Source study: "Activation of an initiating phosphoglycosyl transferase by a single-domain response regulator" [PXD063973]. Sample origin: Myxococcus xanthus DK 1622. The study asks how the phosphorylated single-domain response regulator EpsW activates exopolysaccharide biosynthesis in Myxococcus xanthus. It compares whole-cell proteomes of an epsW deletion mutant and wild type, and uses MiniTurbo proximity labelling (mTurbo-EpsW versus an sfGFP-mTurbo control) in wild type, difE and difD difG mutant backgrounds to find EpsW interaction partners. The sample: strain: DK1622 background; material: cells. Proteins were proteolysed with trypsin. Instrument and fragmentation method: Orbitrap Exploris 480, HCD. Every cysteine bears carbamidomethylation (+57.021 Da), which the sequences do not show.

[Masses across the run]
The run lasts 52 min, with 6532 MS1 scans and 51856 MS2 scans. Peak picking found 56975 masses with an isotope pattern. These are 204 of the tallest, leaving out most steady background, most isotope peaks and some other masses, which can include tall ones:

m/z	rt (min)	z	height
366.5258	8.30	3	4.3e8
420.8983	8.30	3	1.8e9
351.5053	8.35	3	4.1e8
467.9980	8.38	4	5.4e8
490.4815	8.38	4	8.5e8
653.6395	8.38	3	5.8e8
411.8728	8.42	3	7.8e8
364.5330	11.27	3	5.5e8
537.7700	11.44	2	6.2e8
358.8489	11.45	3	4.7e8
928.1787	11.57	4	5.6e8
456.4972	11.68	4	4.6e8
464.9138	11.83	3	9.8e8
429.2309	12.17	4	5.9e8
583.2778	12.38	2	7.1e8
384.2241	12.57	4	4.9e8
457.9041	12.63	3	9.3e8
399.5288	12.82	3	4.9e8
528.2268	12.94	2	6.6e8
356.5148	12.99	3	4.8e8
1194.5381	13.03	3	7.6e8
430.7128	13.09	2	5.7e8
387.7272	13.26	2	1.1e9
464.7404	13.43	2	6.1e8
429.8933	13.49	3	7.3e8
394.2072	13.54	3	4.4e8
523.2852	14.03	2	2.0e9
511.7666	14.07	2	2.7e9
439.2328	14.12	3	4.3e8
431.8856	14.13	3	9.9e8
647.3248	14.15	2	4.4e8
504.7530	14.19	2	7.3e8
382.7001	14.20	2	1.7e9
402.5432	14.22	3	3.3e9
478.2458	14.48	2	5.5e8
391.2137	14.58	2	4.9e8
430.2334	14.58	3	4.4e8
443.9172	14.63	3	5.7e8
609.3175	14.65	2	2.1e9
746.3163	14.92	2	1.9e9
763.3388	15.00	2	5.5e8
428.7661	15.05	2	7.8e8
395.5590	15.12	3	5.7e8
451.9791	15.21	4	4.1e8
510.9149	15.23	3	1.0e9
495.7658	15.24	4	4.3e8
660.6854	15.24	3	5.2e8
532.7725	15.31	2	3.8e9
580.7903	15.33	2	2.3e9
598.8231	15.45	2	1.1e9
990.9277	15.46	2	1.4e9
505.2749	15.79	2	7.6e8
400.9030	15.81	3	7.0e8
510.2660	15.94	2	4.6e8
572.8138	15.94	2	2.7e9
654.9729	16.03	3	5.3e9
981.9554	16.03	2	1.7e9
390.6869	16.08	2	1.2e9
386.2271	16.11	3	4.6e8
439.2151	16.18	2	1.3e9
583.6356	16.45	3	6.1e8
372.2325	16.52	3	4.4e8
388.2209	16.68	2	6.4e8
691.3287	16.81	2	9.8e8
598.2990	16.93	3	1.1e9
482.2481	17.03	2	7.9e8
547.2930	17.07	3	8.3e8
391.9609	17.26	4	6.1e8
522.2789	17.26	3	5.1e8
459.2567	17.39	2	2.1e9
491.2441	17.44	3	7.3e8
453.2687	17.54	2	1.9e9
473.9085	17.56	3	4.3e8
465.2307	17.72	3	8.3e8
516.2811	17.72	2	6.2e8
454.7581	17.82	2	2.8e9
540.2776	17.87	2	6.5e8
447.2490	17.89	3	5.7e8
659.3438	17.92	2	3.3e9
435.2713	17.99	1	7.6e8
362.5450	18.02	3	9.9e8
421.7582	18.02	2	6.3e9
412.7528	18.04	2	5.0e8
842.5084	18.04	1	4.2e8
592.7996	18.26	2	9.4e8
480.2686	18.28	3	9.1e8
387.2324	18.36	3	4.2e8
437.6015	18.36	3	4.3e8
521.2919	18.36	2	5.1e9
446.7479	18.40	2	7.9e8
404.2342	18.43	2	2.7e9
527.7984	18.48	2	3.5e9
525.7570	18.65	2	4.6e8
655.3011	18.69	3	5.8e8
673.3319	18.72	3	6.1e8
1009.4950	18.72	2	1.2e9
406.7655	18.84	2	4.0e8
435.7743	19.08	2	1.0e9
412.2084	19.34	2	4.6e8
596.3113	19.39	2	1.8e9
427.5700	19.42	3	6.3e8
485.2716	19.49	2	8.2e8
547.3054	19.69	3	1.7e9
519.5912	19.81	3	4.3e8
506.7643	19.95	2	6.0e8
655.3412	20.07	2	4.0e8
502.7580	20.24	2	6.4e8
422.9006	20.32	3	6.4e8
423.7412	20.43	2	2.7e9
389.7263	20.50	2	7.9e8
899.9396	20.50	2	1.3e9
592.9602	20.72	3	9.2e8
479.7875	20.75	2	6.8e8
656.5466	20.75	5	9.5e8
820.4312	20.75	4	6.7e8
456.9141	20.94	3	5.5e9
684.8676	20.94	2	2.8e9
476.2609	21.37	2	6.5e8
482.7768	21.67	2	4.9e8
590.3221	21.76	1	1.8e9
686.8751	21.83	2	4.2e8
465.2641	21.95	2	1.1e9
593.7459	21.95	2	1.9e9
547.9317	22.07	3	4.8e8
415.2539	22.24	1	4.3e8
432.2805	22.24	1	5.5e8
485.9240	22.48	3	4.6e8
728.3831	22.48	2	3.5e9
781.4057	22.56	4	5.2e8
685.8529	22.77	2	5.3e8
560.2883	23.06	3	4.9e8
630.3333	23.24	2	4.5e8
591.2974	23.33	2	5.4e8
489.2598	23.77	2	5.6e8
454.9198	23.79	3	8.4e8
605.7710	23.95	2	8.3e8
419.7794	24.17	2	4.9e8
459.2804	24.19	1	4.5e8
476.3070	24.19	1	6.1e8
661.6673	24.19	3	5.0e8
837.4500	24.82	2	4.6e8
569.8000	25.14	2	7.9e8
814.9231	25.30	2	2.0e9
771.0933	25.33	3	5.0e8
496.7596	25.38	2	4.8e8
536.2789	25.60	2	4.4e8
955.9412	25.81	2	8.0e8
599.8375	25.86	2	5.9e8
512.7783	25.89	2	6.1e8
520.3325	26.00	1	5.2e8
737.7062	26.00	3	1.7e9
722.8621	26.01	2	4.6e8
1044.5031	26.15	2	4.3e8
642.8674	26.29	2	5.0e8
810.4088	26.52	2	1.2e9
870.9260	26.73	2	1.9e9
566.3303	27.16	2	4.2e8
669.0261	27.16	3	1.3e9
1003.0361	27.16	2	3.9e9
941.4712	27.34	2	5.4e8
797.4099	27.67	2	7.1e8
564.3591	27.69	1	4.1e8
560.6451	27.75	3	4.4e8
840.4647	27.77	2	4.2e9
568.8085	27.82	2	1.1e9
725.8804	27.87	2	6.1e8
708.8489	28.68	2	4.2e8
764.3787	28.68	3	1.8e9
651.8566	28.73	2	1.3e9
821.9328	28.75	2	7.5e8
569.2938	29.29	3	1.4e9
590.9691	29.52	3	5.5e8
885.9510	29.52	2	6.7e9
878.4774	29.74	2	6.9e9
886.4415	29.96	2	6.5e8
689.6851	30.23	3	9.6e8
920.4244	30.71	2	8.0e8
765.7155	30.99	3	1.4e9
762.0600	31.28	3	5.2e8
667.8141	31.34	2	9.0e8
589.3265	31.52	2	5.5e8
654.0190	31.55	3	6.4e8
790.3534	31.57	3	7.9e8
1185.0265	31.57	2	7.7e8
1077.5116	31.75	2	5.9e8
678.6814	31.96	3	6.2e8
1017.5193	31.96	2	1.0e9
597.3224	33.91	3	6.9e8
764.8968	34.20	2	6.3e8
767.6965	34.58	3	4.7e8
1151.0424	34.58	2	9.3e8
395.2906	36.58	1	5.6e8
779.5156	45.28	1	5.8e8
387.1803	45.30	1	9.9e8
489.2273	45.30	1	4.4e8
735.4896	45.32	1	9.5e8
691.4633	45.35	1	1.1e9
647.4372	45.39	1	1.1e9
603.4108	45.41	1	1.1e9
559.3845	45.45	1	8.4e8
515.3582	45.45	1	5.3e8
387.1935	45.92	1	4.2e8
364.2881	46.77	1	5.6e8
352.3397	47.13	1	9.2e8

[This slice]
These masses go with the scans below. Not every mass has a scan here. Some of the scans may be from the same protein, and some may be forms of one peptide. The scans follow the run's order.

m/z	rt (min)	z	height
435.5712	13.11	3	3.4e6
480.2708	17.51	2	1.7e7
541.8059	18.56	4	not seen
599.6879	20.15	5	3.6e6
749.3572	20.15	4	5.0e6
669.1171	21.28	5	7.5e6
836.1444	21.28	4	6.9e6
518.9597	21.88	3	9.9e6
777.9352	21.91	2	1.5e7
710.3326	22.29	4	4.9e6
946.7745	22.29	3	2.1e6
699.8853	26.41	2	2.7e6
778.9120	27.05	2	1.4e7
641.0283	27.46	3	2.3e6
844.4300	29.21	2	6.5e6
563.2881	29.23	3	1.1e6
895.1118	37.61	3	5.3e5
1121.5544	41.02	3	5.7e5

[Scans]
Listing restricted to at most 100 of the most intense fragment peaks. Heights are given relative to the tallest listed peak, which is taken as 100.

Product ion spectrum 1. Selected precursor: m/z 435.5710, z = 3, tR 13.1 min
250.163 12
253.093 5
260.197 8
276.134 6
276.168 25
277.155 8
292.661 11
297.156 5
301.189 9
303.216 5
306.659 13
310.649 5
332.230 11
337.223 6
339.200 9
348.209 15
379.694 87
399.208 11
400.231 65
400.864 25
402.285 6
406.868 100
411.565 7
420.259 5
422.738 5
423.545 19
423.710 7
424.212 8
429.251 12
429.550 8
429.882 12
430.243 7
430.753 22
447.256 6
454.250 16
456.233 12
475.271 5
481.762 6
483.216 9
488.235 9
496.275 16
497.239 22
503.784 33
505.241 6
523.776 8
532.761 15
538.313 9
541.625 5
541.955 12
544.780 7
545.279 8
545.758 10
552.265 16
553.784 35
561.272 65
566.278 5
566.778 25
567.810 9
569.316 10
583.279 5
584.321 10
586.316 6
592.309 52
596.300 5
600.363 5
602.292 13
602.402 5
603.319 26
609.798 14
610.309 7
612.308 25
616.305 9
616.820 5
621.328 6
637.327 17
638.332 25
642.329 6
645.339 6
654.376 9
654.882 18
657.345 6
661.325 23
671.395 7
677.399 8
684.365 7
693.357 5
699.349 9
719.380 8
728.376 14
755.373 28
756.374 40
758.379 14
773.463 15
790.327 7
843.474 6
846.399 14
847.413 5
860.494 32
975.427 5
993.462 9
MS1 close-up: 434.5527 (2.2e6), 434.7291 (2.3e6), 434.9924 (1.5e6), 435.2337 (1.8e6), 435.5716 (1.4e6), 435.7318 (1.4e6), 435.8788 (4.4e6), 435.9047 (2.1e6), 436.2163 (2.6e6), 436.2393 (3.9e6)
Assignments: 303.216 [y2 +KR]; 402.285 [y3 +V]; 602.402 [y5 +TV]; 773.463 [y7 +GN]; 860.494 [y8 +S]; 430.753 [y8²⁺]; 496.275 [y9²⁺ +M]; 553.784 [y10²⁺ +D]; 603.319 [y11²⁺ +V]; 843.474 [y8-NH3]; 544.780 [y10-H2O²⁺]; 545.279 [y10-NH3²⁺]
Putative IDs: {"VVDMSGNTVVKR": "fairly confident, 90%"}
Source protein: General secretory system II protein E, N-terminal domain protein (MXAN_1090, Q1DDC3)
Probably mixed in: SPGAFFDHDKGK (3+), giving 332.230 [y3]; 447.256 [y4]; 584.321 [y5]; 699.349 [y6]

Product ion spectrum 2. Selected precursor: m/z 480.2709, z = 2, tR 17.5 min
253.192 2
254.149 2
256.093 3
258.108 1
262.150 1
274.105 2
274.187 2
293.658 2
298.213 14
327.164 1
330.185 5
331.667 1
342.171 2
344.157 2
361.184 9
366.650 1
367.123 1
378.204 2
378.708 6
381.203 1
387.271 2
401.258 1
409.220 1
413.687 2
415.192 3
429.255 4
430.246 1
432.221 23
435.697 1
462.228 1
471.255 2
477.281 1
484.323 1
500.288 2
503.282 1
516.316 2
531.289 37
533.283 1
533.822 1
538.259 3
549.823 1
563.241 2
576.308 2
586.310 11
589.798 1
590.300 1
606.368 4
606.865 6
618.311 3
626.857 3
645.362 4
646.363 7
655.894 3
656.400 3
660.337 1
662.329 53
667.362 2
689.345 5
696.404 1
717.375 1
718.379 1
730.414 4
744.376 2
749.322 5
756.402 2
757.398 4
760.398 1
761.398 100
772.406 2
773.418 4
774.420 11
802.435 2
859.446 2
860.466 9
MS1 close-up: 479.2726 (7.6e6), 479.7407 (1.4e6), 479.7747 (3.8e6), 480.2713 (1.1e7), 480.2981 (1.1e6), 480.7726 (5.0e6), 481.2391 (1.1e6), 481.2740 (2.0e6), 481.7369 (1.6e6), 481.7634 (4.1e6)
Assignments: 361.184 [y3 +GER]; 432.221 [y4 +A]; 531.289 [y5 +V]; 662.329 [y6 +M]; 331.667 [y6²⁺]; 761.398 [y7 +V]; 381.203 [y7²⁺]; 860.466 [y8 +V]; 298.213 [b3 +VVV]; 429.255 [b4 +M]; 344.157 [y3-NH3]; 415.192 [y4-NH3]; 744.376 [y7-NH3]; 401.258 [a4]; 258.108 [int. AGE]; 330.185 [int. VVM]
Putative IDs: {"VVVMVAGER": "confident, 99%"}
Source protein: General secretory system II protein E, N-terminal domain protein (MXAN_1090, Q1DDC3)

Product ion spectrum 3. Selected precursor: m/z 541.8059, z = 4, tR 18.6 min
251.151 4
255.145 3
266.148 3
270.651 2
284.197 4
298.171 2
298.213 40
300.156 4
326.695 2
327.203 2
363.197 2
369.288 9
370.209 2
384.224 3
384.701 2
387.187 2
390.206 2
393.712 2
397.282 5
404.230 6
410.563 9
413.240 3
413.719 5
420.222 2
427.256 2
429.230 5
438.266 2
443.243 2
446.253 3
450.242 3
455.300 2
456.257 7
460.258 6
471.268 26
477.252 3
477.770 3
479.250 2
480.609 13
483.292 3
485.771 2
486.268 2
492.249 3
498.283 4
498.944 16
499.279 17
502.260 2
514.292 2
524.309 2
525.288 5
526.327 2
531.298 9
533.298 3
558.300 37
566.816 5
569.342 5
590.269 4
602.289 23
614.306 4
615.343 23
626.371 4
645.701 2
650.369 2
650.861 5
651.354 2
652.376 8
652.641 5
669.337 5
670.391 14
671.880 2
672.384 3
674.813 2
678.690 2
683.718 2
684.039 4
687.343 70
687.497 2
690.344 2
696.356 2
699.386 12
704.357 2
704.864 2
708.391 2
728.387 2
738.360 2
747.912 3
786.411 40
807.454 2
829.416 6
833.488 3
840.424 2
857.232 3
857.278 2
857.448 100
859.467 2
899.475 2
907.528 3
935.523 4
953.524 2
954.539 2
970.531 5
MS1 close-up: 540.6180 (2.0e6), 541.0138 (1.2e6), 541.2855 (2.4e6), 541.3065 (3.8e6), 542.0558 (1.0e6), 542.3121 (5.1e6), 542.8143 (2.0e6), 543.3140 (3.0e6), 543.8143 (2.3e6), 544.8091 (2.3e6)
Assignments: 460.258 [y8²⁺]; 531.298 [y10²⁺ +AA]; 566.816 [y11²⁺ +A]; 615.343 [y12²⁺ +P]; 410.563 [y12³⁺]; 650.861 [y13²⁺ +A]; 699.386 [y14²⁺ +P]; 747.912 [y15²⁺ +P]; 498.944 [y15³⁺]; 456.257 [b4]; 569.342 [b5 +I]; 670.391 [b6 +T]; 384.224 [b7²⁺ +P]; 935.523 [b9 +PA]; 671.880 [b14²⁺]; 558.300 [y11-NH3²⁺]; 652.376 [b6-H2O]; 326.695 [b6-H2O²⁺]; 266.148 [int. PPA]; 300.156 [int. IAD]; 413.240 [int. IADI]; 499.279 [y15³⁺ 13C]; 672.384 [b14²⁺ 13C]
Putative IDs: {"RIADITPPAPAAAPPPRAPER": "confident, 99%"}
Source protein: General secretory system II protein E, N-terminal domain protein (MXAN_1090, Q1DDC3)

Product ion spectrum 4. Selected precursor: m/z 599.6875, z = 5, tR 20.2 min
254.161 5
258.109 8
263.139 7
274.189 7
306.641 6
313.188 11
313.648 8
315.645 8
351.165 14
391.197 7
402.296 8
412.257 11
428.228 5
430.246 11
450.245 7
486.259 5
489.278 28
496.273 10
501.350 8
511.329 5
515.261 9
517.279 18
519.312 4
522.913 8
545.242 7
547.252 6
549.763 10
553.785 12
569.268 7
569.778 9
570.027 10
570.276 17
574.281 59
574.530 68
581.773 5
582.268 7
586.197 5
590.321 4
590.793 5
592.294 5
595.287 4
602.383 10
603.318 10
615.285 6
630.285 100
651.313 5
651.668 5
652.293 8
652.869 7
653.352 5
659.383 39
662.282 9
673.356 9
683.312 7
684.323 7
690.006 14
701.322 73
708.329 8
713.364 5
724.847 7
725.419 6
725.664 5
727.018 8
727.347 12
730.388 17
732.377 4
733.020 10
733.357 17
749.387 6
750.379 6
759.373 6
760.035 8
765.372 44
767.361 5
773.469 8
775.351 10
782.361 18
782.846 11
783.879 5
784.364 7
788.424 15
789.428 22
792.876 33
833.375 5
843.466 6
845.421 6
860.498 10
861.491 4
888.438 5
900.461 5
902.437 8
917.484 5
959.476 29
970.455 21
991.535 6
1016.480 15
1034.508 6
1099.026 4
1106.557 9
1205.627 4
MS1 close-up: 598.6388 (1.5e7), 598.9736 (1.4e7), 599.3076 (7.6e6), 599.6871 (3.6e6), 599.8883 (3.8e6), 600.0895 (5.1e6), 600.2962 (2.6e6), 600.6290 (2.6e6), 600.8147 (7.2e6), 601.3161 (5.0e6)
Against scan 1, the neutral mass is about 1689.71 Da heavier. Shared peaks include that scan's y7, y8, y9²⁺, y10²⁺ and y11²⁺.
Assignments: 501.350 [y4]; 773.469 [y7 +GNT]; 860.498 [y8 +S]; 991.535 [y9 +M]; 496.273 [y9²⁺]; 1106.557 [y10 +D]; 553.785 [y10²⁺]; 1205.627 [y11 +V]; 603.318 [y11²⁺]; 651.668 [y17³⁺]; 1034.508 [y18²⁺ +D]; 690.006 [y18³⁺]; 1099.026 [y19²⁺ +E]; 733.020 [y19³⁺]; 765.372 [y20³⁺ +P]; 254.161 [b2 +RP]; 428.228 [b4 +SS]; 515.261 [b5 +S]; 630.285 [b6 +D]; 315.645 [b6²⁺]; 701.322 [b7 +A]; 351.165 [b7²⁺]; 843.466 [y8-NH3]; 306.641 [b6-H2O²⁺]; 683.312 [b7-H2O]; 586.197 [int. PEDED]; 733.357 [y19³⁺ 13C]
Putative IDs: {"RPSSSDAPEDEDEFKVVDMSGNTVVKR": "confident, 99%"}
Source protein: General secretory system II protein E, N-terminal domain protein (MXAN_1090, Q1DDC3)
Probably mixed in: YVQSSIAEQEGLSQVR (3+), giving 263.139 [b2]; 274.189 [y2]; 391.197 [b3]; 489.278 [y4]; 659.383 [y6]; 749.387 [b7]; 788.424 [y7]

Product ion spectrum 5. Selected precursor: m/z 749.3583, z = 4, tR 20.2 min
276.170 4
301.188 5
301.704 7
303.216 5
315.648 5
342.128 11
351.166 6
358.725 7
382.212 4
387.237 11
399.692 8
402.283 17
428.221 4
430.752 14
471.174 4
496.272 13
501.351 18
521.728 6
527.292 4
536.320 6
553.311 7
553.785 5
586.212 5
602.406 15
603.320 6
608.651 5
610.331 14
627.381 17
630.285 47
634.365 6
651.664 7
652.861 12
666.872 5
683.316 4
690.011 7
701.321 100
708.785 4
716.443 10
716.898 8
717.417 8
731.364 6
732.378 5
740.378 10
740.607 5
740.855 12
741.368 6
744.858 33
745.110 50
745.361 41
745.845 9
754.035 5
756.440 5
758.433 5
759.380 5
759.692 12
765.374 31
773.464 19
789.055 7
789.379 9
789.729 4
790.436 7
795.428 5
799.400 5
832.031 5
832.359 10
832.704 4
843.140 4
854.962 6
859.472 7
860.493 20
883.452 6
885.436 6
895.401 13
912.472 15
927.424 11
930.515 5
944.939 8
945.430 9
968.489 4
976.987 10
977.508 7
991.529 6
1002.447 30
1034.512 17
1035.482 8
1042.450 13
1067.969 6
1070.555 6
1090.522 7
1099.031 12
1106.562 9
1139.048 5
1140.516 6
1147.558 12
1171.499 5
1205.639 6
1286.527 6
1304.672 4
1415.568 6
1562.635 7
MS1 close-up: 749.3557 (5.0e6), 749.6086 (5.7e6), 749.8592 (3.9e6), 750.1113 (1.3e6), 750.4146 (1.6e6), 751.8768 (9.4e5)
Same neutral mass as scan 4, at another charge and at about the same time. The peaks in common include scan 4's y10²⁺, y11, y11²⁺, y17³⁺, y18²⁺, y18³⁺, y19²⁺ and y20³⁺.
Assignments: 303.216 [y2 +KR]; 402.283 [y3 +V]; 501.351 [y4 +V]; 602.406 [y5 +T]; 301.704 [y5²⁺]; 716.443 [y6 +N]; 358.725 [y6²⁺]; 773.464 [y7 +G]; 387.237 [y7²⁺]; 860.493 [y8 +S]; 430.752 [y8²⁺]; 991.529 [y9 +M]; 496.272 [y9²⁺]; 1106.562 [y10 +D]; 553.785 [y10²⁺]; 1205.639 [y11 +V]; 603.320 [y11²⁺]; 652.861 [y12²⁺ +V]; 716.898 [y13²⁺ +K]; 790.436 [y14²⁺ +F]; 527.292 [y14³⁺]; 854.962 [y15²⁺ +E]; 912.472 [y16²⁺ +D]; 608.651 [y16³⁺]; 976.987 [y17²⁺ +E]; 651.664 [y17³⁺]; 1034.512 [y18²⁺ +D]; 690.011 [y18³⁺]; 1099.031 [y19²⁺ +E]; 1147.558 [y20²⁺ +P]; 765.374 [y20³⁺]; 789.055 [y21³⁺ +A]; 428.221 [b4]; 630.285 [b6 +SD]; 315.648 [b6²⁺]; 701.321 [b7 +A]; 351.166 [b7²⁺]; 399.692 [b8²⁺ +P]; 927.424 [b9 +E]; 1042.450 [b10 +D]; 521.728 [b10²⁺]; 1171.499 [b11 +E]; 1286.527 [b12 +D]; 1415.568 [b13 +E]; 1562.635 [b14 +F]; 895.401 [b16²⁺ +KV]; 944.939 [b17²⁺ +V]; 1002.447 [b18²⁺ +D]; 1067.969 [b19²⁺ +M]; 832.031 [b23³⁺]; 756.440 [y7-NH3]; 968.489 [y17-NH3²⁺]; 1090.522 [y19-NH3²⁺]; 1139.048 [y20-NH3²⁺]; 683.316 [b7-H2O]; 744.858 [parent-H2O⁴⁺]; 745.110 [parent-NH3⁴⁺]; 276.170 [int. FK]; 471.174 [int. PEDE]; 745.361 [parent-NH3⁴⁺ 13C]; 832.359 [b23³⁺ 13C]
Putative IDs: {"RPSSSDAPEDEDEFKVVDMSGNTVVKR": "confident, 99%"}
Source protein: General secretory system II protein E, N-terminal domain protein (MXAN_1090, Q1DDC3)
Probably mixed in: KATPEESAANNNSATMPILER (3+), giving 301.188 [b3]; 627.381 [y5]; 859.472 [y7]; 885.436 [b9]; 930.515 [y8]

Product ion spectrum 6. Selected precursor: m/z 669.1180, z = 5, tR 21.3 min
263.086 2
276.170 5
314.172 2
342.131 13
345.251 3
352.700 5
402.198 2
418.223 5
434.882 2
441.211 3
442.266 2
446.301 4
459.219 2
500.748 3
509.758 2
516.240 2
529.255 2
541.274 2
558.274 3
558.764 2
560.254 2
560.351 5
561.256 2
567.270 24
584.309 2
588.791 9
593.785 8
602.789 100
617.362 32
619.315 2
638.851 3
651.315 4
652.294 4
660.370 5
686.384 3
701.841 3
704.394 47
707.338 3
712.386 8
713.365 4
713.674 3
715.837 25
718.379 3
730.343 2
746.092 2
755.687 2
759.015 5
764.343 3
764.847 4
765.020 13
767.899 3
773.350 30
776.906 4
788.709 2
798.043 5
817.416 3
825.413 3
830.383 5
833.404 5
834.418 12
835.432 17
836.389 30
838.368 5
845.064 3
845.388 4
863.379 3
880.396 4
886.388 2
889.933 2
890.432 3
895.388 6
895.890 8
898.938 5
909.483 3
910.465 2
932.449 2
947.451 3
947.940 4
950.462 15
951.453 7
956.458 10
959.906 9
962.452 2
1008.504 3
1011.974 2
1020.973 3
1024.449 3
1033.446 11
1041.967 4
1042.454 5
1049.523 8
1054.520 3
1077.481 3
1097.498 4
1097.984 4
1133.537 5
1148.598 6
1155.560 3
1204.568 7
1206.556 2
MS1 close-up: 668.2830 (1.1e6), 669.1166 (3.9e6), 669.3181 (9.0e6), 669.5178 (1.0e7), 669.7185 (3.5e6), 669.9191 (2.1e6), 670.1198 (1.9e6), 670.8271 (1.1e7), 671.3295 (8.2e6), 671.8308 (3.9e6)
Assignments: 345.251 [y3 +VVK]; 446.301 [y4 +T]; 560.351 [y5 +N]; 617.362 [y6 +G]; 704.394 [y7 +S]; 352.700 [y7²⁺]; 835.432 [y8 +M]; 418.223 [y8²⁺]; 950.462 [y9 +D]; 1049.523 [y10 +V]; 1148.598 [y11 +V]; 638.851 [y12²⁺ +K]; 712.386 [y13²⁺ +F]; 776.906 [y14²⁺ +E]; 834.418 [y15²⁺ +D]; 898.938 [y16²⁺ +E]; 956.458 [y17²⁺ +D]; 1020.973 [y18²⁺ +E]; 660.370 [b6]; 509.758 [b10²⁺]; 1133.537 [b11 +D]; 567.270 [b11²⁺]; 1204.568 [b12 +A]; 602.789 [b12²⁺]; 402.198 [b12³⁺]; 651.315 [b13²⁺ +P]; 715.837 [b14²⁺ +E]; 773.350 [b15²⁺ +D]; 895.388 [b17²⁺ +ED]; 959.906 [b18²⁺ +E]; 1033.446 [b19²⁺ +F]; 1097.498 [b20²⁺ +K]; 765.020 [b21³⁺ +V]; 798.043 [b22³⁺ +V]; 836.389 [b23³⁺ +D]; 686.384 [y7-H2O]; 817.416 [y8-H2O]; 932.449 [y9-H2O]; 767.899 [y14-H2O²⁺]; 825.413 [y15-H2O²⁺]; 889.933 [y16-H2O²⁺]; 890.432 [y16-NH3²⁺]; 947.451 [y17-H2O²⁺]; 947.940 [y17-NH3²⁺]; 1011.974 [y18-H2O²⁺]; 500.748 [b10-H2O²⁺]; 558.274 [b11-H2O²⁺]; 558.764 [b11-NH3²⁺]; 593.785 [b12-H2O²⁺]; 764.343 [b15-H2O²⁺]; 764.847 [b15-NH3²⁺]; 886.388 [b17-H2O²⁺]; 1024.449 [b19-H2O²⁺]; 276.170 [int. FK]; 314.172 [int. VVD]; 342.131 [int. PED]; 442.266 [int. KVVD]; 895.890 [b17²⁺ 13C]
Putative IDs: {"FGGNKRPSSSDAPEDEDEFKVVDMSGNTVVK": "confident, 99%"}
Source protein: General secretory system II protein E, N-terminal domain protein (MXAN_1090, Q1DDC3)

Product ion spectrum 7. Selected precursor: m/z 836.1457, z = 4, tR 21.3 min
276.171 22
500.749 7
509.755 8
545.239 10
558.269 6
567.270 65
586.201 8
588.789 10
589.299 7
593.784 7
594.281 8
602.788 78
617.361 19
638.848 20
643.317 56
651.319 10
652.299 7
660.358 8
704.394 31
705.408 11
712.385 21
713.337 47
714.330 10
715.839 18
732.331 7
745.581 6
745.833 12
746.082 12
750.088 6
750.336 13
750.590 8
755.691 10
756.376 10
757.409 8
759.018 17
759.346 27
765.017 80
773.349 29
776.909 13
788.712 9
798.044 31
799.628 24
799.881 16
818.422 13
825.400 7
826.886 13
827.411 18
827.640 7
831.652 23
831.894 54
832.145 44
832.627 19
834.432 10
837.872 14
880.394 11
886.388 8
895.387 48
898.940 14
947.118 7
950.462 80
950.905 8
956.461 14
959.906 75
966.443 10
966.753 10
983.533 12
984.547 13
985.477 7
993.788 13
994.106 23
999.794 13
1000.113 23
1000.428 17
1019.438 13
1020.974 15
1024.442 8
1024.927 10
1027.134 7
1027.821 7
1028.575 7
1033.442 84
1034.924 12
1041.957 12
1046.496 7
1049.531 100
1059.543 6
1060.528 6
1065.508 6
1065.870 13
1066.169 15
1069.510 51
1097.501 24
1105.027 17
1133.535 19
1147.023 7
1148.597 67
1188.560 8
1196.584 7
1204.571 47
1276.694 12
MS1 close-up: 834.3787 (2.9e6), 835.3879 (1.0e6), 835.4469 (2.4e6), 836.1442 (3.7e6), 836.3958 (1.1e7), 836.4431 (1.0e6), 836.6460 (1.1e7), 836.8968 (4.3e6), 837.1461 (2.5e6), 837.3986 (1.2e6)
The same neutral mass as scan 6, at another charge and at about the same time. Shared peaks include scan 6's y10, y11, y12²⁺, y13²⁺, y14²⁺, y16²⁺, y17²⁺ and y18²⁺.
Assignments: 617.361 [y6]; 704.394 [y7 +S]; 950.462 [y9 +DM]; 1049.531 [y10 +V]; 1148.597 [y11 +V]; 1276.694 [y12 +K]; 638.848 [y12²⁺]; 712.385 [y13²⁺ +F]; 776.909 [y14²⁺ +E]; 898.940 [y16²⁺ +ED]; 956.461 [y17²⁺ +D]; 1020.974 [y18²⁺ +E]; 1069.510 [y19²⁺ +P]; 713.337 [y19³⁺]; 1105.027 [y20²⁺ +A]; 1046.496 [y29³⁺]; 1065.508 [y30³⁺ +G]; 660.358 [b6]; 757.409 [b7 +P]; 509.755 [b10²⁺ +SSS]; 1133.535 [b11 +D]; 567.270 [b11²⁺]; 1204.571 [b12 +A]; 602.788 [b12²⁺]; 651.319 [b13²⁺ +P]; 715.839 [b14²⁺ +E]; 773.349 [b15²⁺ +D]; 837.872 [b16²⁺ +E]; 895.387 [b17²⁺ +D]; 959.906 [b18²⁺ +E]; 1033.442 [b19²⁺ +F]; 1097.501 [b20²⁺ +K]; 1147.023 [b21²⁺ +V]; 765.017 [b21³⁺]; 798.044 [b22³⁺ +V]; 827.411 [b8-NH3]; 500.749 [b10-H2O²⁺]; 558.269 [b11-H2O²⁺]; 593.784 [b12-H2O²⁺]; 594.281 [b12-NH3²⁺]; 886.388 [b17-H2O²⁺]; 950.905 [b18-H2O²⁺]; 1024.442 [b19-H2O²⁺]; 1024.927 [b19-NH3²⁺]; 831.652 [parent-H2O⁴⁺]; 831.894 [parent-NH3⁴⁺]; 276.171 [int. FK]; 586.201 [int. PEDED]; 832.145 [parent-NH3⁴⁺ 13C]
Putative IDs: {"FGGNKRPSSSDAPEDEDEFKVVDMSGNTVVK": "confident, 99%"}
Source protein: General secretory system II protein E, N-terminal domain protein (MXAN_1090, Q1DDC3)

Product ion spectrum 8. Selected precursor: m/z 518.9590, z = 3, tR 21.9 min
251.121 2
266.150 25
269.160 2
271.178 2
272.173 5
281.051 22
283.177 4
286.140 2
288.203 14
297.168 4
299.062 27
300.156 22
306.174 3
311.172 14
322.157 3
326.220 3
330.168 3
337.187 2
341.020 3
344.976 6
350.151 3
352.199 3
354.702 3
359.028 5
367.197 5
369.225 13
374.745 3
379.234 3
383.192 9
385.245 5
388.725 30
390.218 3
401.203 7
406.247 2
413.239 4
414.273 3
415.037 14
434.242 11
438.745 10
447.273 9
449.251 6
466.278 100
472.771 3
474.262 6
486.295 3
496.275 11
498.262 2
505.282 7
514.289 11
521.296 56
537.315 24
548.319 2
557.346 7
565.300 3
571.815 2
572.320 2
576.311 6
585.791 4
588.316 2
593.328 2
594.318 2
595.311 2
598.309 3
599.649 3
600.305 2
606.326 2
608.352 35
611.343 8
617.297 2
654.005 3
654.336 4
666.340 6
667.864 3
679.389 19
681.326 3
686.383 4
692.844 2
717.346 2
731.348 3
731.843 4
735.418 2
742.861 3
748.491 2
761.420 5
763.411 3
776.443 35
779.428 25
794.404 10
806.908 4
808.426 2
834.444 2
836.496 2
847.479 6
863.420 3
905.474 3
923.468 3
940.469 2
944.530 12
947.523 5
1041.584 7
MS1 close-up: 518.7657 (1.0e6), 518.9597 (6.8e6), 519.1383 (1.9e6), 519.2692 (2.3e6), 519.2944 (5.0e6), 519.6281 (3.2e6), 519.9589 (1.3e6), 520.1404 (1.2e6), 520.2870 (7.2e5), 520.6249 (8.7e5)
Assignments: 272.173 [y2 +PR]; 369.225 [y3 +P]; 466.278 [y4 +P]; 537.315 [y5 +A]; 269.160 [y5²⁺]; 608.352 [y6 +A]; 679.389 [y7 +A]; 776.443 [y8 +P]; 388.725 [y8²⁺]; 847.479 [y9 +A]; 944.530 [y10 +P]; 472.771 [y10²⁺]; 1041.584 [y11 +P]; 521.296 [y11²⁺]; 571.815 [y12²⁺ +T]; 300.156 [b3 +IAD]; 413.239 [b4 +I]; 514.289 [b5 +T]; 611.343 [b6 +P]; 779.428 [b8 +PA]; 947.523 [b10 +PA]; 352.199 [y3-NH3]; 449.251 [y4-NH3]; 496.275 [b5-H2O]; 593.328 [b6-H2O]; 761.420 [b8-H2O]; 385.245 [a4]; 486.295 [a5]; 266.150 [int. PPA]; 311.172 [int. APAA]; 330.168 [int. DIT]; 337.187 [int. PAPA]; 367.197 [int. TPPA]; 401.203 [int. ADIT]; 434.242 [int. PPAPA]; 572.320 [y12²⁺ 13C]
Putative IDs: {"IADITPPAPAAAPPPR": "confident, 99%"}
Source protein: General secretory system II protein E, N-terminal domain protein (MXAN_1090, Q1DDC3)

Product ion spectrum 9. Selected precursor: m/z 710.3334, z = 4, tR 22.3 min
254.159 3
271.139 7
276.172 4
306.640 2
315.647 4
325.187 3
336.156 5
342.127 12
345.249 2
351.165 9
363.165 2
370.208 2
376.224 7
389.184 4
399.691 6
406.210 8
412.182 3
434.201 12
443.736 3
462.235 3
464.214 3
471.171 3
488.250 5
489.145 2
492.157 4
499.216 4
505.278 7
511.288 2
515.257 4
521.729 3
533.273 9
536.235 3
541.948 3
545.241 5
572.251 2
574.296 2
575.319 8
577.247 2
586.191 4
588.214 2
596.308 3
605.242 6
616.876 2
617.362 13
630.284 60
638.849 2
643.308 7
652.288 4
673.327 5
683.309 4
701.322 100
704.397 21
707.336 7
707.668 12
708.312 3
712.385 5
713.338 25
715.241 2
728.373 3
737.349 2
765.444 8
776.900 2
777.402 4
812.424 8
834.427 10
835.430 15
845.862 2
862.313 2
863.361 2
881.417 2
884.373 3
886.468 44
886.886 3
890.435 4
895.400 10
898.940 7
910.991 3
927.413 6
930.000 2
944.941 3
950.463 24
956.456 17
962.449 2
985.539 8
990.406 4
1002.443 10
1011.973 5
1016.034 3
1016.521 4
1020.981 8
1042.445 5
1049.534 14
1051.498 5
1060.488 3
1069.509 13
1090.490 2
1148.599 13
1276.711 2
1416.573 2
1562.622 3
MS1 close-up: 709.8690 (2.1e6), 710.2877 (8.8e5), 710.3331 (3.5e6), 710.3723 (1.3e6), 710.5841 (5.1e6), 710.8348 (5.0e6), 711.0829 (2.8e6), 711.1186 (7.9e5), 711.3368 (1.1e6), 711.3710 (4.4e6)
Compared with scan 4, the neutral mass is about 156.10 Da lighter. Shared peaks include that scan's b2, b5, b6, b6²⁺, b7 and b7²⁺. Shifted by that mass: scan 4's y4 to 345.249 (y3 here), y7 to 617.362 (y6 here), y8 to 704.397 (y7 here), y9 to 835.430 (y8 here), y10 to 950.463 (y9 here).
Assignments: 345.249 [y3 +VVK]; 617.362 [y6 +GNT]; 704.397 [y7 +S]; 835.430 [y8 +M]; 950.463 [y9 +D]; 1049.534 [y10 +V]; 1148.599 [y11 +V]; 1276.711 [y12 +K]; 638.849 [y12²⁺]; 712.385 [y13²⁺ +F]; 776.900 [y14²⁺ +E]; 834.427 [y15²⁺ +D]; 898.940 [y16²⁺ +E]; 956.456 [y17²⁺ +D]; 1020.981 [y18²⁺ +E]; 1069.509 [y19²⁺ +P]; 713.338 [y19³⁺]; 254.159 [b2 +RP]; 515.257 [b5 +SSS]; 630.284 [b6 +D]; 315.647 [b6²⁺]; 701.322 [b7 +A]; 351.165 [b7²⁺]; 399.691 [b8²⁺ +P]; 927.413 [b9 +E]; 464.214 [b9²⁺]; 1042.445 [b10 +D]; 521.729 [b10²⁺]; 1562.622 [b14]; 845.862 [b15²⁺ +K]; 895.400 [b16²⁺ +V]; 944.941 [b17²⁺ +V]; 1002.443 [b18²⁺ +D]; 890.435 [y16-NH3²⁺]; 1011.973 [y18-H2O²⁺]; 1060.488 [y19-H2O²⁺]; 306.640 [b6-H2O²⁺]; 683.309 [b7-H2O]; 577.247 [b11-H2O²⁺]; 886.886 [b16-NH3²⁺]; 673.327 [a7]; 276.172 [int. FK]; 471.171 [int. PEDE]; 489.145 [int. EDED]; 715.241 [int. PEDEDE]; 777.402 [y14²⁺ 13C]
Putative IDs: {"RPSSSDAPEDEDEFKVVDMSGNTVVK": "confident, 99%"}
Source protein: General secretory system II protein E, N-terminal domain protein (MXAN_1090, Q1DDC3)
Probably mixed in: AGAAYVPVDPAYPK (2+), giving 271.139 [b4]; 434.201 [b5]; 533.273 [b6]; 575.319 [y5]; 886.468 [y8]; 985.539 [y9]

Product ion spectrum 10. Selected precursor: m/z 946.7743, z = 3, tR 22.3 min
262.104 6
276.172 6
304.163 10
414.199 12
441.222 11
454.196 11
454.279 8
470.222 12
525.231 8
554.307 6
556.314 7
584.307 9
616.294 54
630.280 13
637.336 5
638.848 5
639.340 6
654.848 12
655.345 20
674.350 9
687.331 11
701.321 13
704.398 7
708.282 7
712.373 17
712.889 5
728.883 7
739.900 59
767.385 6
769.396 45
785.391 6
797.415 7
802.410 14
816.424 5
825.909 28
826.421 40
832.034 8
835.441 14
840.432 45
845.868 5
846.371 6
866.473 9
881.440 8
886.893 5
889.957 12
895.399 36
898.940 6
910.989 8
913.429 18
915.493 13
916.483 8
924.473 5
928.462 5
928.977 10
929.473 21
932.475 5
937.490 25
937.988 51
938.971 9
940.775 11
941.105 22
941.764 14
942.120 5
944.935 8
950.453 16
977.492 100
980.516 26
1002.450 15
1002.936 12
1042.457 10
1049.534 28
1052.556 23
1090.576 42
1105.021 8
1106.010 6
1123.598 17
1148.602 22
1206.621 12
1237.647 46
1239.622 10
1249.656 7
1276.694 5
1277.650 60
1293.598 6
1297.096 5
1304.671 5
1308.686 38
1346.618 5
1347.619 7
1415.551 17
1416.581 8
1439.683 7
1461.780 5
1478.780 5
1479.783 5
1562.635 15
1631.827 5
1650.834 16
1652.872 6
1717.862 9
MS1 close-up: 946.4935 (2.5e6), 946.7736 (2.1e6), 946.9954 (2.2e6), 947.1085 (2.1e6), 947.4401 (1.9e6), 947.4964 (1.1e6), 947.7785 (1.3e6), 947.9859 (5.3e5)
The same neutral mass as scan 9, in a different charge state and at about the same time. The peaks in common include scan 9's y8, y9, y10, y11, y12, y12²⁺, y13²⁺ and y16²⁺.
Assignments: 704.398 [y7]; 835.441 [y8 +M]; 950.453 [y9 +D]; 1049.534 [y10 +V]; 1148.602 [y11 +V]; 1276.694 [y12 +K]; 638.848 [y12²⁺]; 712.373 [y13²⁺ +F]; 898.940 [y16²⁺ +EDE]; 1105.021 [y20²⁺]; 630.280 [b6]; 701.321 [b7 +A]; 1042.457 [b10 +PED]; 1415.551 [b13 +EDE]; 708.282 [b13²⁺]; 1562.635 [b14 +F]; 845.868 [b15²⁺ +K]; 895.399 [b16²⁺ +V]; 944.935 [b17²⁺ +V]; 1002.450 [b18²⁺ +D]; 1297.096 [b24²⁺]; 1346.618 [b25²⁺ +V]; 1650.834 [y15-NH3]; 825.909 [y15-NH3²⁺]; 886.893 [b16-NH3²⁺]; 940.775 [parent-H2O³⁺]; 941.105 [parent-NH3³⁺]; 262.104 [int. SSS]; 846.371 [b15²⁺ 13C]
Putative IDs: {"RPSSSDAPEDEDEFKVVDMSGNTVVK": "fairly confident, 90%"}
Source protein: General secretory system II protein E, N-terminal domain protein (MXAN_1090, Q1DDC3)
Probably mixed in: LQGDGLAFIHAGGTLHER (2+), giving 304.163 [y2]; 414.199 [b4]; 441.222 [y3]; 554.307 [y4]; 584.307 [b6]; 655.345 [b7]; 769.396 [y7]; 802.410 [b8]; 840.432 [y8]; 915.493 [b9]; 977.492 [y9]; 1052.556 [b10]; 1090.576 [y10]; 1123.598 [b11]; 1237.647 [y11]; 1308.686 [y12]; 1478.780 [y14]; 1717.862 [b17]

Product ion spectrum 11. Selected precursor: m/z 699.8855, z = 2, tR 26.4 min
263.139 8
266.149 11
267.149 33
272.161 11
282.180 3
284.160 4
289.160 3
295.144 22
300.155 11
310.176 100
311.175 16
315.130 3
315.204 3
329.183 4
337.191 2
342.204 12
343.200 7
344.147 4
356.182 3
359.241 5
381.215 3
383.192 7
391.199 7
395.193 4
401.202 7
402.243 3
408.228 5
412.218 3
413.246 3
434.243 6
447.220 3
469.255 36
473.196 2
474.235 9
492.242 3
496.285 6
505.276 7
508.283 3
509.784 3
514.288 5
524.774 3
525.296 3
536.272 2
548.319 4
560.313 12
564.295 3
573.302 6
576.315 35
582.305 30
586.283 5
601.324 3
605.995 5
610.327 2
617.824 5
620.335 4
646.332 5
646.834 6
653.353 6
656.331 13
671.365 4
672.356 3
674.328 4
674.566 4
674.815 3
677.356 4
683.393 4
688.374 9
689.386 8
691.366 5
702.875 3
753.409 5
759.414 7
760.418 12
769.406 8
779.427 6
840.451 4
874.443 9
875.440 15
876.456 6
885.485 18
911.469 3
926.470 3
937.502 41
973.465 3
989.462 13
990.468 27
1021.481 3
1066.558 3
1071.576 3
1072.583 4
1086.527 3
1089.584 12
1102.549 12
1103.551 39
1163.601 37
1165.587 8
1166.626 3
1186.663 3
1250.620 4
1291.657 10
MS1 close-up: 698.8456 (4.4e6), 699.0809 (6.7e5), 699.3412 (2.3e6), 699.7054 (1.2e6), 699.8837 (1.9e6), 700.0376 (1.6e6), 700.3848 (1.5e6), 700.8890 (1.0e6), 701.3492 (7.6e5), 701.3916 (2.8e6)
Compared with scan 8, this peptide measures about 156.10 Da lighter. The peaks in common include scan 8's b3, b4, b5 and b8. Shifted by that mass: that scan's y4 to 310.176 (y3 here), y5 to 381.215 (y4 here), y8 to 620.335 (y7 here), y9 to 691.366 (y8 here), y11 to 885.485 (y10 here).
Assignments: 310.176 [y3 +PPP]; 381.215 [y4 +A]; 620.335 [y7 +PAA]; 691.366 [y8 +A]; 885.485 [y10 +PP]; 300.155 [b3 +IAD]; 413.246 [b4 +I]; 514.288 [b5 +T]; 779.427 [b8 +PPA]; 1089.584 [b12]; 1186.663 [b13 +P]; 496.285 [b5-H2O]; 1071.576 [b12-H2O]; 272.161 [a3]; 266.149 [int. PPA]; 401.202 [int. ADIT]; 434.243 [int. PPAPA]; 505.276 [int. PPAPAA]; 1072.583 [b12-H2O 13C]
Putative IDs: {"IADITPPAPAAAPPP": "confident, 99%"}
Source protein: General secretory system II protein E, N-terminal domain protein (MXAN_1090, Q1DDC3)

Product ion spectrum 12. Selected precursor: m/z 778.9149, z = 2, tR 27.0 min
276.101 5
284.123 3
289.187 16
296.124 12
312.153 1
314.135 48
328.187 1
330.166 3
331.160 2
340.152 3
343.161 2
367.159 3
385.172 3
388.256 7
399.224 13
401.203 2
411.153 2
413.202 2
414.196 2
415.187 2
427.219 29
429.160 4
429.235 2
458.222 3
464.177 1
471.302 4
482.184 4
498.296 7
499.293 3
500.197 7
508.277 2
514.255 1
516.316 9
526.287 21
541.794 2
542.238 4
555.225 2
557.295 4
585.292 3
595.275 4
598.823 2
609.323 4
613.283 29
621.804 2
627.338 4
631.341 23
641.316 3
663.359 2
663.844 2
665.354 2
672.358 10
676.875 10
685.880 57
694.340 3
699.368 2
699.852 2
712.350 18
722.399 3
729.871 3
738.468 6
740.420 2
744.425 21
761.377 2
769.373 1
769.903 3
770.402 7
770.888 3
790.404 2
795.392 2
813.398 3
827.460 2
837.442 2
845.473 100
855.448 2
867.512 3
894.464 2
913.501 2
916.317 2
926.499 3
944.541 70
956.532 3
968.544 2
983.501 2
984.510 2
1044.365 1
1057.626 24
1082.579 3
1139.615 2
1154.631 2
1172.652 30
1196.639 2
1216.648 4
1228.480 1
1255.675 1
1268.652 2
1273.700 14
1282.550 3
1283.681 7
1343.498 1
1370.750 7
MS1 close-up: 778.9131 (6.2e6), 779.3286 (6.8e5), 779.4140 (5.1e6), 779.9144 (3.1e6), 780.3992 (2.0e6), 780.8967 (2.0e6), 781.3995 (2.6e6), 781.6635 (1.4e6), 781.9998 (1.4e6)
Assignments: 289.187 [y3 +AAK]; 388.256 [y4 +V]; 516.316 [y5 +Q]; 631.341 [y6 +D]; 744.425 [y7 +L]; 845.473 [y8 +T]; 944.541 [y9 +V]; 1057.626 [y10 +L]; 1172.652 [y11 +D]; 1273.700 [y12 +T]; 1370.750 [y13 +P]; 685.880 [y13²⁺]; 284.123 [b3 +ADP]; 385.172 [b4 +T]; 500.197 [b5 +D]; 613.283 [b6 +L]; 712.350 [b7 +V]; 813.398 [b8 +T]; 827.460 [y8-H2O]; 1154.631 [y11-H2O]; 676.875 [y13-H2O²⁺]; 367.159 [b4-H2O]; 482.184 [b5-H2O]; 595.275 [b6-H2O]; 694.340 [b7-H2O]; 795.392 [b8-H2O]; 585.292 [a6]; 769.903 [parent-H2O²⁺]; 770.402 [parent-NH3²⁺]; 296.124 [int. DPT-H2O]; 312.153 [int. TDL-H2O]; 314.135 [int. DPT]; 328.187 [int. DLV]; 330.166 [int. TDL]; 343.161 [int. DQV]; 414.196 [int. DQVA]; 427.219 [int. PTDL]; 429.160 [int. DPTD]; 429.235 [int. TDLV]; 458.222 [int. TLDQ]; 526.287 [int. PTDLV]; 627.338 [int. PTDLVT]
Putative IDs: {"ADPTDLVTLDQVAAK": "confident, 99%"}
Source protein: General secretory system II protein E, N-terminal domain protein (MXAN_1090, Q1DDC3)

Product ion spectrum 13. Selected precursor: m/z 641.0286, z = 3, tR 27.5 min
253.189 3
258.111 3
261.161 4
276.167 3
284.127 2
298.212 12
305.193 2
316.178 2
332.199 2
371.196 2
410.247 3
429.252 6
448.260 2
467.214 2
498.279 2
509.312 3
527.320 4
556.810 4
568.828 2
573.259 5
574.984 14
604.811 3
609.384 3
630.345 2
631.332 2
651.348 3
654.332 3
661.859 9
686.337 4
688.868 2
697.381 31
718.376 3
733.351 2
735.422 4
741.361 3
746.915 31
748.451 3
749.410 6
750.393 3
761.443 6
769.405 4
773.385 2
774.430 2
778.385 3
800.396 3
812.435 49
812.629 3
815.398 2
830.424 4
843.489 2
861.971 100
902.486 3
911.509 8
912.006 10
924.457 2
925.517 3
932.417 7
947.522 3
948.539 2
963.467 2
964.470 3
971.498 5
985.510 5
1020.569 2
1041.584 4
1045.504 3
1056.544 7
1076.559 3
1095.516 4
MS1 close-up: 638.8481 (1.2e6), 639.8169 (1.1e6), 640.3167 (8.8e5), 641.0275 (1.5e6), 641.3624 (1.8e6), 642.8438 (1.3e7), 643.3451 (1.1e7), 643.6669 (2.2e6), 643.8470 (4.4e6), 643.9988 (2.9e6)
Relative to scan 2, the neutral mass is about 961.54 Da heavier. Recurring here: that scan's b3 and b4. Shifted by that mass, divided by the ion's charge: that scan's y6²⁺ to 812.435 (y14²⁺ here), y7²⁺ to 861.971 (y15²⁺ here).
Assignments: 609.384 [y5]; 305.193 [y5²⁺]; 568.828 [y9²⁺]; 661.859 [y11²⁺ +GE]; 697.381 [y12²⁺ +A]; 746.915 [y13²⁺ +V]; 812.435 [y14²⁺ +M]; 861.971 [y15²⁺ +V]; 574.984 [y15³⁺]; 911.509 [y16²⁺ +V]; 298.212 [b3 +VVV]; 429.252 [b4 +M]; 688.868 [y12-NH3²⁺]; 902.486 [y16-H2O²⁺]; 912.006 [y16²⁺ 13C]
Putative IDs: {"VVVMVAGEREIEHAILR": "confident, 99%"}
Source protein: General secretory system II protein E, N-terminal domain protein (MXAN_1090, Q1DDC3)

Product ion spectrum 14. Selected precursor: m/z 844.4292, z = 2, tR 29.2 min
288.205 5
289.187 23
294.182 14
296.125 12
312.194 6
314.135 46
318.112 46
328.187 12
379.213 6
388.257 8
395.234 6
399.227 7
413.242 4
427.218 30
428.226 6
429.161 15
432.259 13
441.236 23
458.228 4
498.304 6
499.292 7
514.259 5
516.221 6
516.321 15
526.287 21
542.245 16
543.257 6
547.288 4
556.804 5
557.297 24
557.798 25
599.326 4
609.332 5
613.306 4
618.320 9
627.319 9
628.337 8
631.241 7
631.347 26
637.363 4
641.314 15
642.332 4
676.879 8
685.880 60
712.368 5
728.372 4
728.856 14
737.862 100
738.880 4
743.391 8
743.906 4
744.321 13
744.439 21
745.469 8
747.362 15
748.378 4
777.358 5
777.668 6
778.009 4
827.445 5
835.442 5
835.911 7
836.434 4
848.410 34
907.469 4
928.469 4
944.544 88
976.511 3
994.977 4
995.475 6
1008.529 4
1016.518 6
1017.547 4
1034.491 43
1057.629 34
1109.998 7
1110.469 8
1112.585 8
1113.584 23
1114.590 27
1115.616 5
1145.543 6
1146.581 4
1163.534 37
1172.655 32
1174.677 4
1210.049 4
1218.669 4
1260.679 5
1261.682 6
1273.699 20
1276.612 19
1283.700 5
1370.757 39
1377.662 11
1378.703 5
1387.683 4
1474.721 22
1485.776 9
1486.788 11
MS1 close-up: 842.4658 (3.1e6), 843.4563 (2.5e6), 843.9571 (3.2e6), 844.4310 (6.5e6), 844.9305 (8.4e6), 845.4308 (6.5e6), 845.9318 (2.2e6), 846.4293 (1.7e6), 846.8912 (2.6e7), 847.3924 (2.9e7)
Compared with scan 12, this peptide measures about 131.03 Da heavier. Shared peaks include that scan's y6, y7, y9, y10, y11, y12, y13 and y13²⁺. Moved by the same mass: scan 12's b5 to 631.241 (b6 here), b6 to 744.321 (b7 here).
Assignments: 289.187 [y3 +AAK]; 388.257 [y4 +V]; 516.321 [y5 +Q]; 631.347 [y6 +D]; 744.439 [y7 +L]; 944.544 [y9 +VT]; 1057.629 [y10 +L]; 1172.655 [y11 +D]; 1273.699 [y12 +T]; 637.363 [y12²⁺]; 1370.757 [y13 +P]; 685.880 [y13²⁺]; 1485.776 [y14 +D]; 743.391 [y14²⁺]; 318.112 [b3 +MAD]; 516.221 [b5 +PT]; 631.241 [b6 +D]; 744.321 [b7 +L]; 499.292 [y5-NH3]; 676.879 [y13-H2O²⁺]; 835.442 [parent-H2O²⁺]; 835.911 [parent-NH3²⁺]; 296.125 [int. DPT-H2O]; 314.135 [int. DPT]; 328.187 [int. DLV]; 427.218 [int. PTDL]; 429.161 [int. DPTD]; 458.228 [int. TLDQ]; 526.287 [int. PTDLV]; 1486.788 [y14 13C]
Putative IDs: {"MADPTDLVTLDQVAAK": "confident, 99%"}
Source protein: General secretory system II protein E, N-terminal domain protein (MXAN_1090, Q1DDC3)

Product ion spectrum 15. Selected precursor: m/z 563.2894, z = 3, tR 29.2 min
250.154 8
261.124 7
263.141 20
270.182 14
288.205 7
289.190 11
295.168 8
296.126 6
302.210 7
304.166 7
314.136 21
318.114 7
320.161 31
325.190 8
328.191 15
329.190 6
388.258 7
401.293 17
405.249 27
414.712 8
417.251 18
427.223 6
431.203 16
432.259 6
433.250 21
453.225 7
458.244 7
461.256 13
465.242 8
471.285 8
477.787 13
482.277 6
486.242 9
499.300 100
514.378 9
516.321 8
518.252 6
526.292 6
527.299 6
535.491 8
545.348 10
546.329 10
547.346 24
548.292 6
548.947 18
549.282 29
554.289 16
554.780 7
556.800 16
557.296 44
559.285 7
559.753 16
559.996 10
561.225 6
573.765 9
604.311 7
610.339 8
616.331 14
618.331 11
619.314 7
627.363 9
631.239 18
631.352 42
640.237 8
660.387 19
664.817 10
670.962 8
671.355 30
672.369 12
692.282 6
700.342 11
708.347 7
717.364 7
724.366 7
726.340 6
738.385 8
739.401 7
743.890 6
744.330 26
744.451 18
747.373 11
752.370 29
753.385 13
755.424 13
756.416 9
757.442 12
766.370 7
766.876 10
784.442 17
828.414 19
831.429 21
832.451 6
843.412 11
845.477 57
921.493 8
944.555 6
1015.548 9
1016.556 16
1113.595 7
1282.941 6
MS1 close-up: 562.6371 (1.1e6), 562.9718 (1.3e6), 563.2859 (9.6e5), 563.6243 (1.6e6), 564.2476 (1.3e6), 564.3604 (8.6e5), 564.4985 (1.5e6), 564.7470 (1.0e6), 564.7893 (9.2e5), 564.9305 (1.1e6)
Same neutral mass as scan 14, in a different charge state and at about the same time. The peaks in common include that scan's b3, b6, b7, y3, y4, y5, y6 and y9.
Assignments: 289.190 [y3 +AAK]; 388.258 [y4 +V]; 516.321 [y5 +Q]; 631.352 [y6 +D]; 845.477 [y8 +TL]; 944.555 [y9 +V]; 318.114 [b3 +MAD]; 631.239 [b6 +PTD]; 744.330 [b7 +L]; 843.412 [b8 +V]; 499.300 [y5-NH3]; 250.154 [y5-NH3²⁺]; 557.296 [parent-H2O³⁺]
Putative IDs: {"MADPTDLVTLDQVAAK": "confident, 99%"}
Source protein: General secretory system II protein E, N-terminal domain protein (MXAN_1090, Q1DDC3)

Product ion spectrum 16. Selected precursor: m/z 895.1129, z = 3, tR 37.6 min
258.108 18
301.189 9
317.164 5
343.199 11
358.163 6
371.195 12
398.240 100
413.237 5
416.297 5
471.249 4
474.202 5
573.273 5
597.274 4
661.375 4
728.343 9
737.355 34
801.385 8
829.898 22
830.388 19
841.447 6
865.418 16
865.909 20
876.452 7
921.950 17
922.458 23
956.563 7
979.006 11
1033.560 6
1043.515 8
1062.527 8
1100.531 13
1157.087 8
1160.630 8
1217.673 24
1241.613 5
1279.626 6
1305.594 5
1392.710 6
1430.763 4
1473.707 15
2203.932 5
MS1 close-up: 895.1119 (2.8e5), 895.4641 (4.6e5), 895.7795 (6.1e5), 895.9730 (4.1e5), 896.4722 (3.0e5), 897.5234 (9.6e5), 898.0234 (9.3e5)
Assignments: 416.297 [y3 +LKR]; 876.452 [y7]; 1062.527 [y8 +W]; 1305.594 [y10 +NE]; 1473.707 [y12 +PA]; 737.355 [y12²⁺]; 801.385 [y14²⁺ +GA]; 829.898 [y15²⁺ +G]; 865.418 [y16²⁺ +A]; 921.950 [y17²⁺ +L]; 1100.531 [y20²⁺ +DEI]; 1157.087 [y21²⁺ +L]; 258.108 [b3 +AAD]; 371.195 [b4 +I]; 728.343 [b7 +LDE]; 841.447 [b8 +I]; 343.199 [a4]; 358.163 [int. LDE]; 471.249 [int. ILDE]; 922.458 [y17²⁺ 13C]
Putative IDs: {"AADILDEILAGGAPANEWTDEDLKR": "confident, 99%"}
Source protein: General secretory system II protein E, N-terminal domain protein (MXAN_1090, Q1DDC3)

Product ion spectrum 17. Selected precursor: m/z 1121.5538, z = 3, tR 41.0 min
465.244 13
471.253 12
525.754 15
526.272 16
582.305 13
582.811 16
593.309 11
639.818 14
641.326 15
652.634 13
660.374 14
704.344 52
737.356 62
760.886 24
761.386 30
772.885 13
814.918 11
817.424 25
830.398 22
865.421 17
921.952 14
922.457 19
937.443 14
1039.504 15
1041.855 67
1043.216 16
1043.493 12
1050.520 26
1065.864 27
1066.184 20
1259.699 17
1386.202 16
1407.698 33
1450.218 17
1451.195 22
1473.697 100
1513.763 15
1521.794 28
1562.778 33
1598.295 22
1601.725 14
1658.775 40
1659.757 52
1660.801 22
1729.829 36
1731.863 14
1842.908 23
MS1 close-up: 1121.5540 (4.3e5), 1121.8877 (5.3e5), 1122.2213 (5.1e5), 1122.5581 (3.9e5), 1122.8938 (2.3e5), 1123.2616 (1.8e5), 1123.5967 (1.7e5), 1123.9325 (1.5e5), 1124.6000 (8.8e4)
Relative to scan 16, the neutral mass is about 679.32 Da heavier. Shared peaks include scan 16's y12, y12²⁺, y16²⁺ and y17²⁺. Shifted by that mass: scan 16's b3 to 937.443 (b12 here), b4 to 1050.520 (b13 here).
Assignments: 660.374 [y5]; 1473.697 [y12]; 737.356 [y12²⁺]; 772.885 [y13²⁺ +A]; 1601.725 [y14 +G]; 1658.775 [y15 +G]; 1729.829 [y16 +A]; 865.421 [y16²⁺]; 1842.908 [y17 +L]; 921.952 [y17²⁺]; 1513.763 [y30²⁺]; 1041.855 [y31³⁺ +P]; 465.244 [b6]; 593.309 [b8 +GA]; 937.443 [b12]; 1050.520 [b13 +I]; 1407.698 [b16 +LDE]; 922.457 [y17²⁺ 13C]
Putative IDs: {"APAPGAGASAADILDEILAGGAPANEWTDEDLKR": "fairly confident, 90%"}
Source protein: General secretory system II protein E, N-terminal domain protein (MXAN_1090, Q1DDC3)

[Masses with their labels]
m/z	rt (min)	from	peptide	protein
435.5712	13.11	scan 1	VVDMSGNTVVKR	General secretory system II protein E, N-terminal domain protein (Q1DDC3)
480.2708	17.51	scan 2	VVVMVAGER	General secretory system II protein E, N-terminal domain protein (Q1DDC3)
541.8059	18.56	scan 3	RIADITPPAPAAAPPPRAPER	General secretory system II protein E, N-terminal domain protein (Q1DDC3)
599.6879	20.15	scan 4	RPSSSDAPEDEDEFKVVDMSGNTVVKR	General secretory system II protein E, N-terminal domain protein (Q1DDC3)
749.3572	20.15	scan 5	RPSSSDAPEDEDEFKVVDMSGNTVVKR	General secretory system II protein E, N-terminal domain protein (Q1DDC3)
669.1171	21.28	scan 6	FGGNKRPSSSDAPEDEDEFKVVDMSGNTVVK	General secretory system II protein E, N-terminal domain protein (Q1DDC3)
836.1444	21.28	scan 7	FGGNKRPSSSDAPEDEDEFKVVDMSGNTVVK	General secretory system II protein E, N-terminal domain protein (Q1DDC3)
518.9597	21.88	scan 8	IADITPPAPAAAPPPR	General secretory system II protein E, N-terminal domain protein (Q1DDC3)
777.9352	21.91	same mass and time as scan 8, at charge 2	IADITPPAPAAAPPPR	General secretory system II protein E, N-terminal domain protein (Q1DDC3)
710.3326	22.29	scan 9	RPSSSDAPEDEDEFKVVDMSGNTVVK	General secretory system II protein E, N-terminal domain protein (Q1DDC3)
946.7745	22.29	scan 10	RPSSSDAPEDEDEFKVVDMSGNTVVK	General secretory system II protein E, N-terminal domain protein (Q1DDC3)
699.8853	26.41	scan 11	IADITPPAPAAAPPP	General secretory system II protein E, N-terminal domain protein (Q1DDC3)
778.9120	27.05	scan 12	ADPTDLVTLDQVAAK	General secretory system II protein E, N-terminal domain protein (Q1DDC3)
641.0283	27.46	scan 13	VVVMVAGEREIEHAILR	General secretory system II protein E, N-terminal domain protein (Q1DDC3)
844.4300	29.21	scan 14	MADPTDLVTLDQVAAK	General secretory system II protein E, N-terminal domain protein (Q1DDC3)
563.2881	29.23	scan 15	MADPTDLVTLDQVAAK	General secretory system II protein E, N-terminal domain protein (Q1DDC3)
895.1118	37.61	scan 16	AADILDEILAGGAPANEWTDEDLKR	General secretory system II protein E, N-terminal domain protein (Q1DDC3)
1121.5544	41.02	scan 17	APAPGAGASAADILDEILAGGAPANEWTDEDLKR	General secretory system II protein E, N-terminal domain protein (Q1DDC3)

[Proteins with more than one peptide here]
- Scans 1, 2, 3, 4, 5, 6, 7, 8, 9, 10, 11, 12, 13, 14, 15, 16 and 17: 13 peptides of General secretory system II protein E, N-terminal domain protein (MXAN_1090, Q1DDC3). These scans cover residues 107-122, 127-143 and 156-241 of its 280 residues.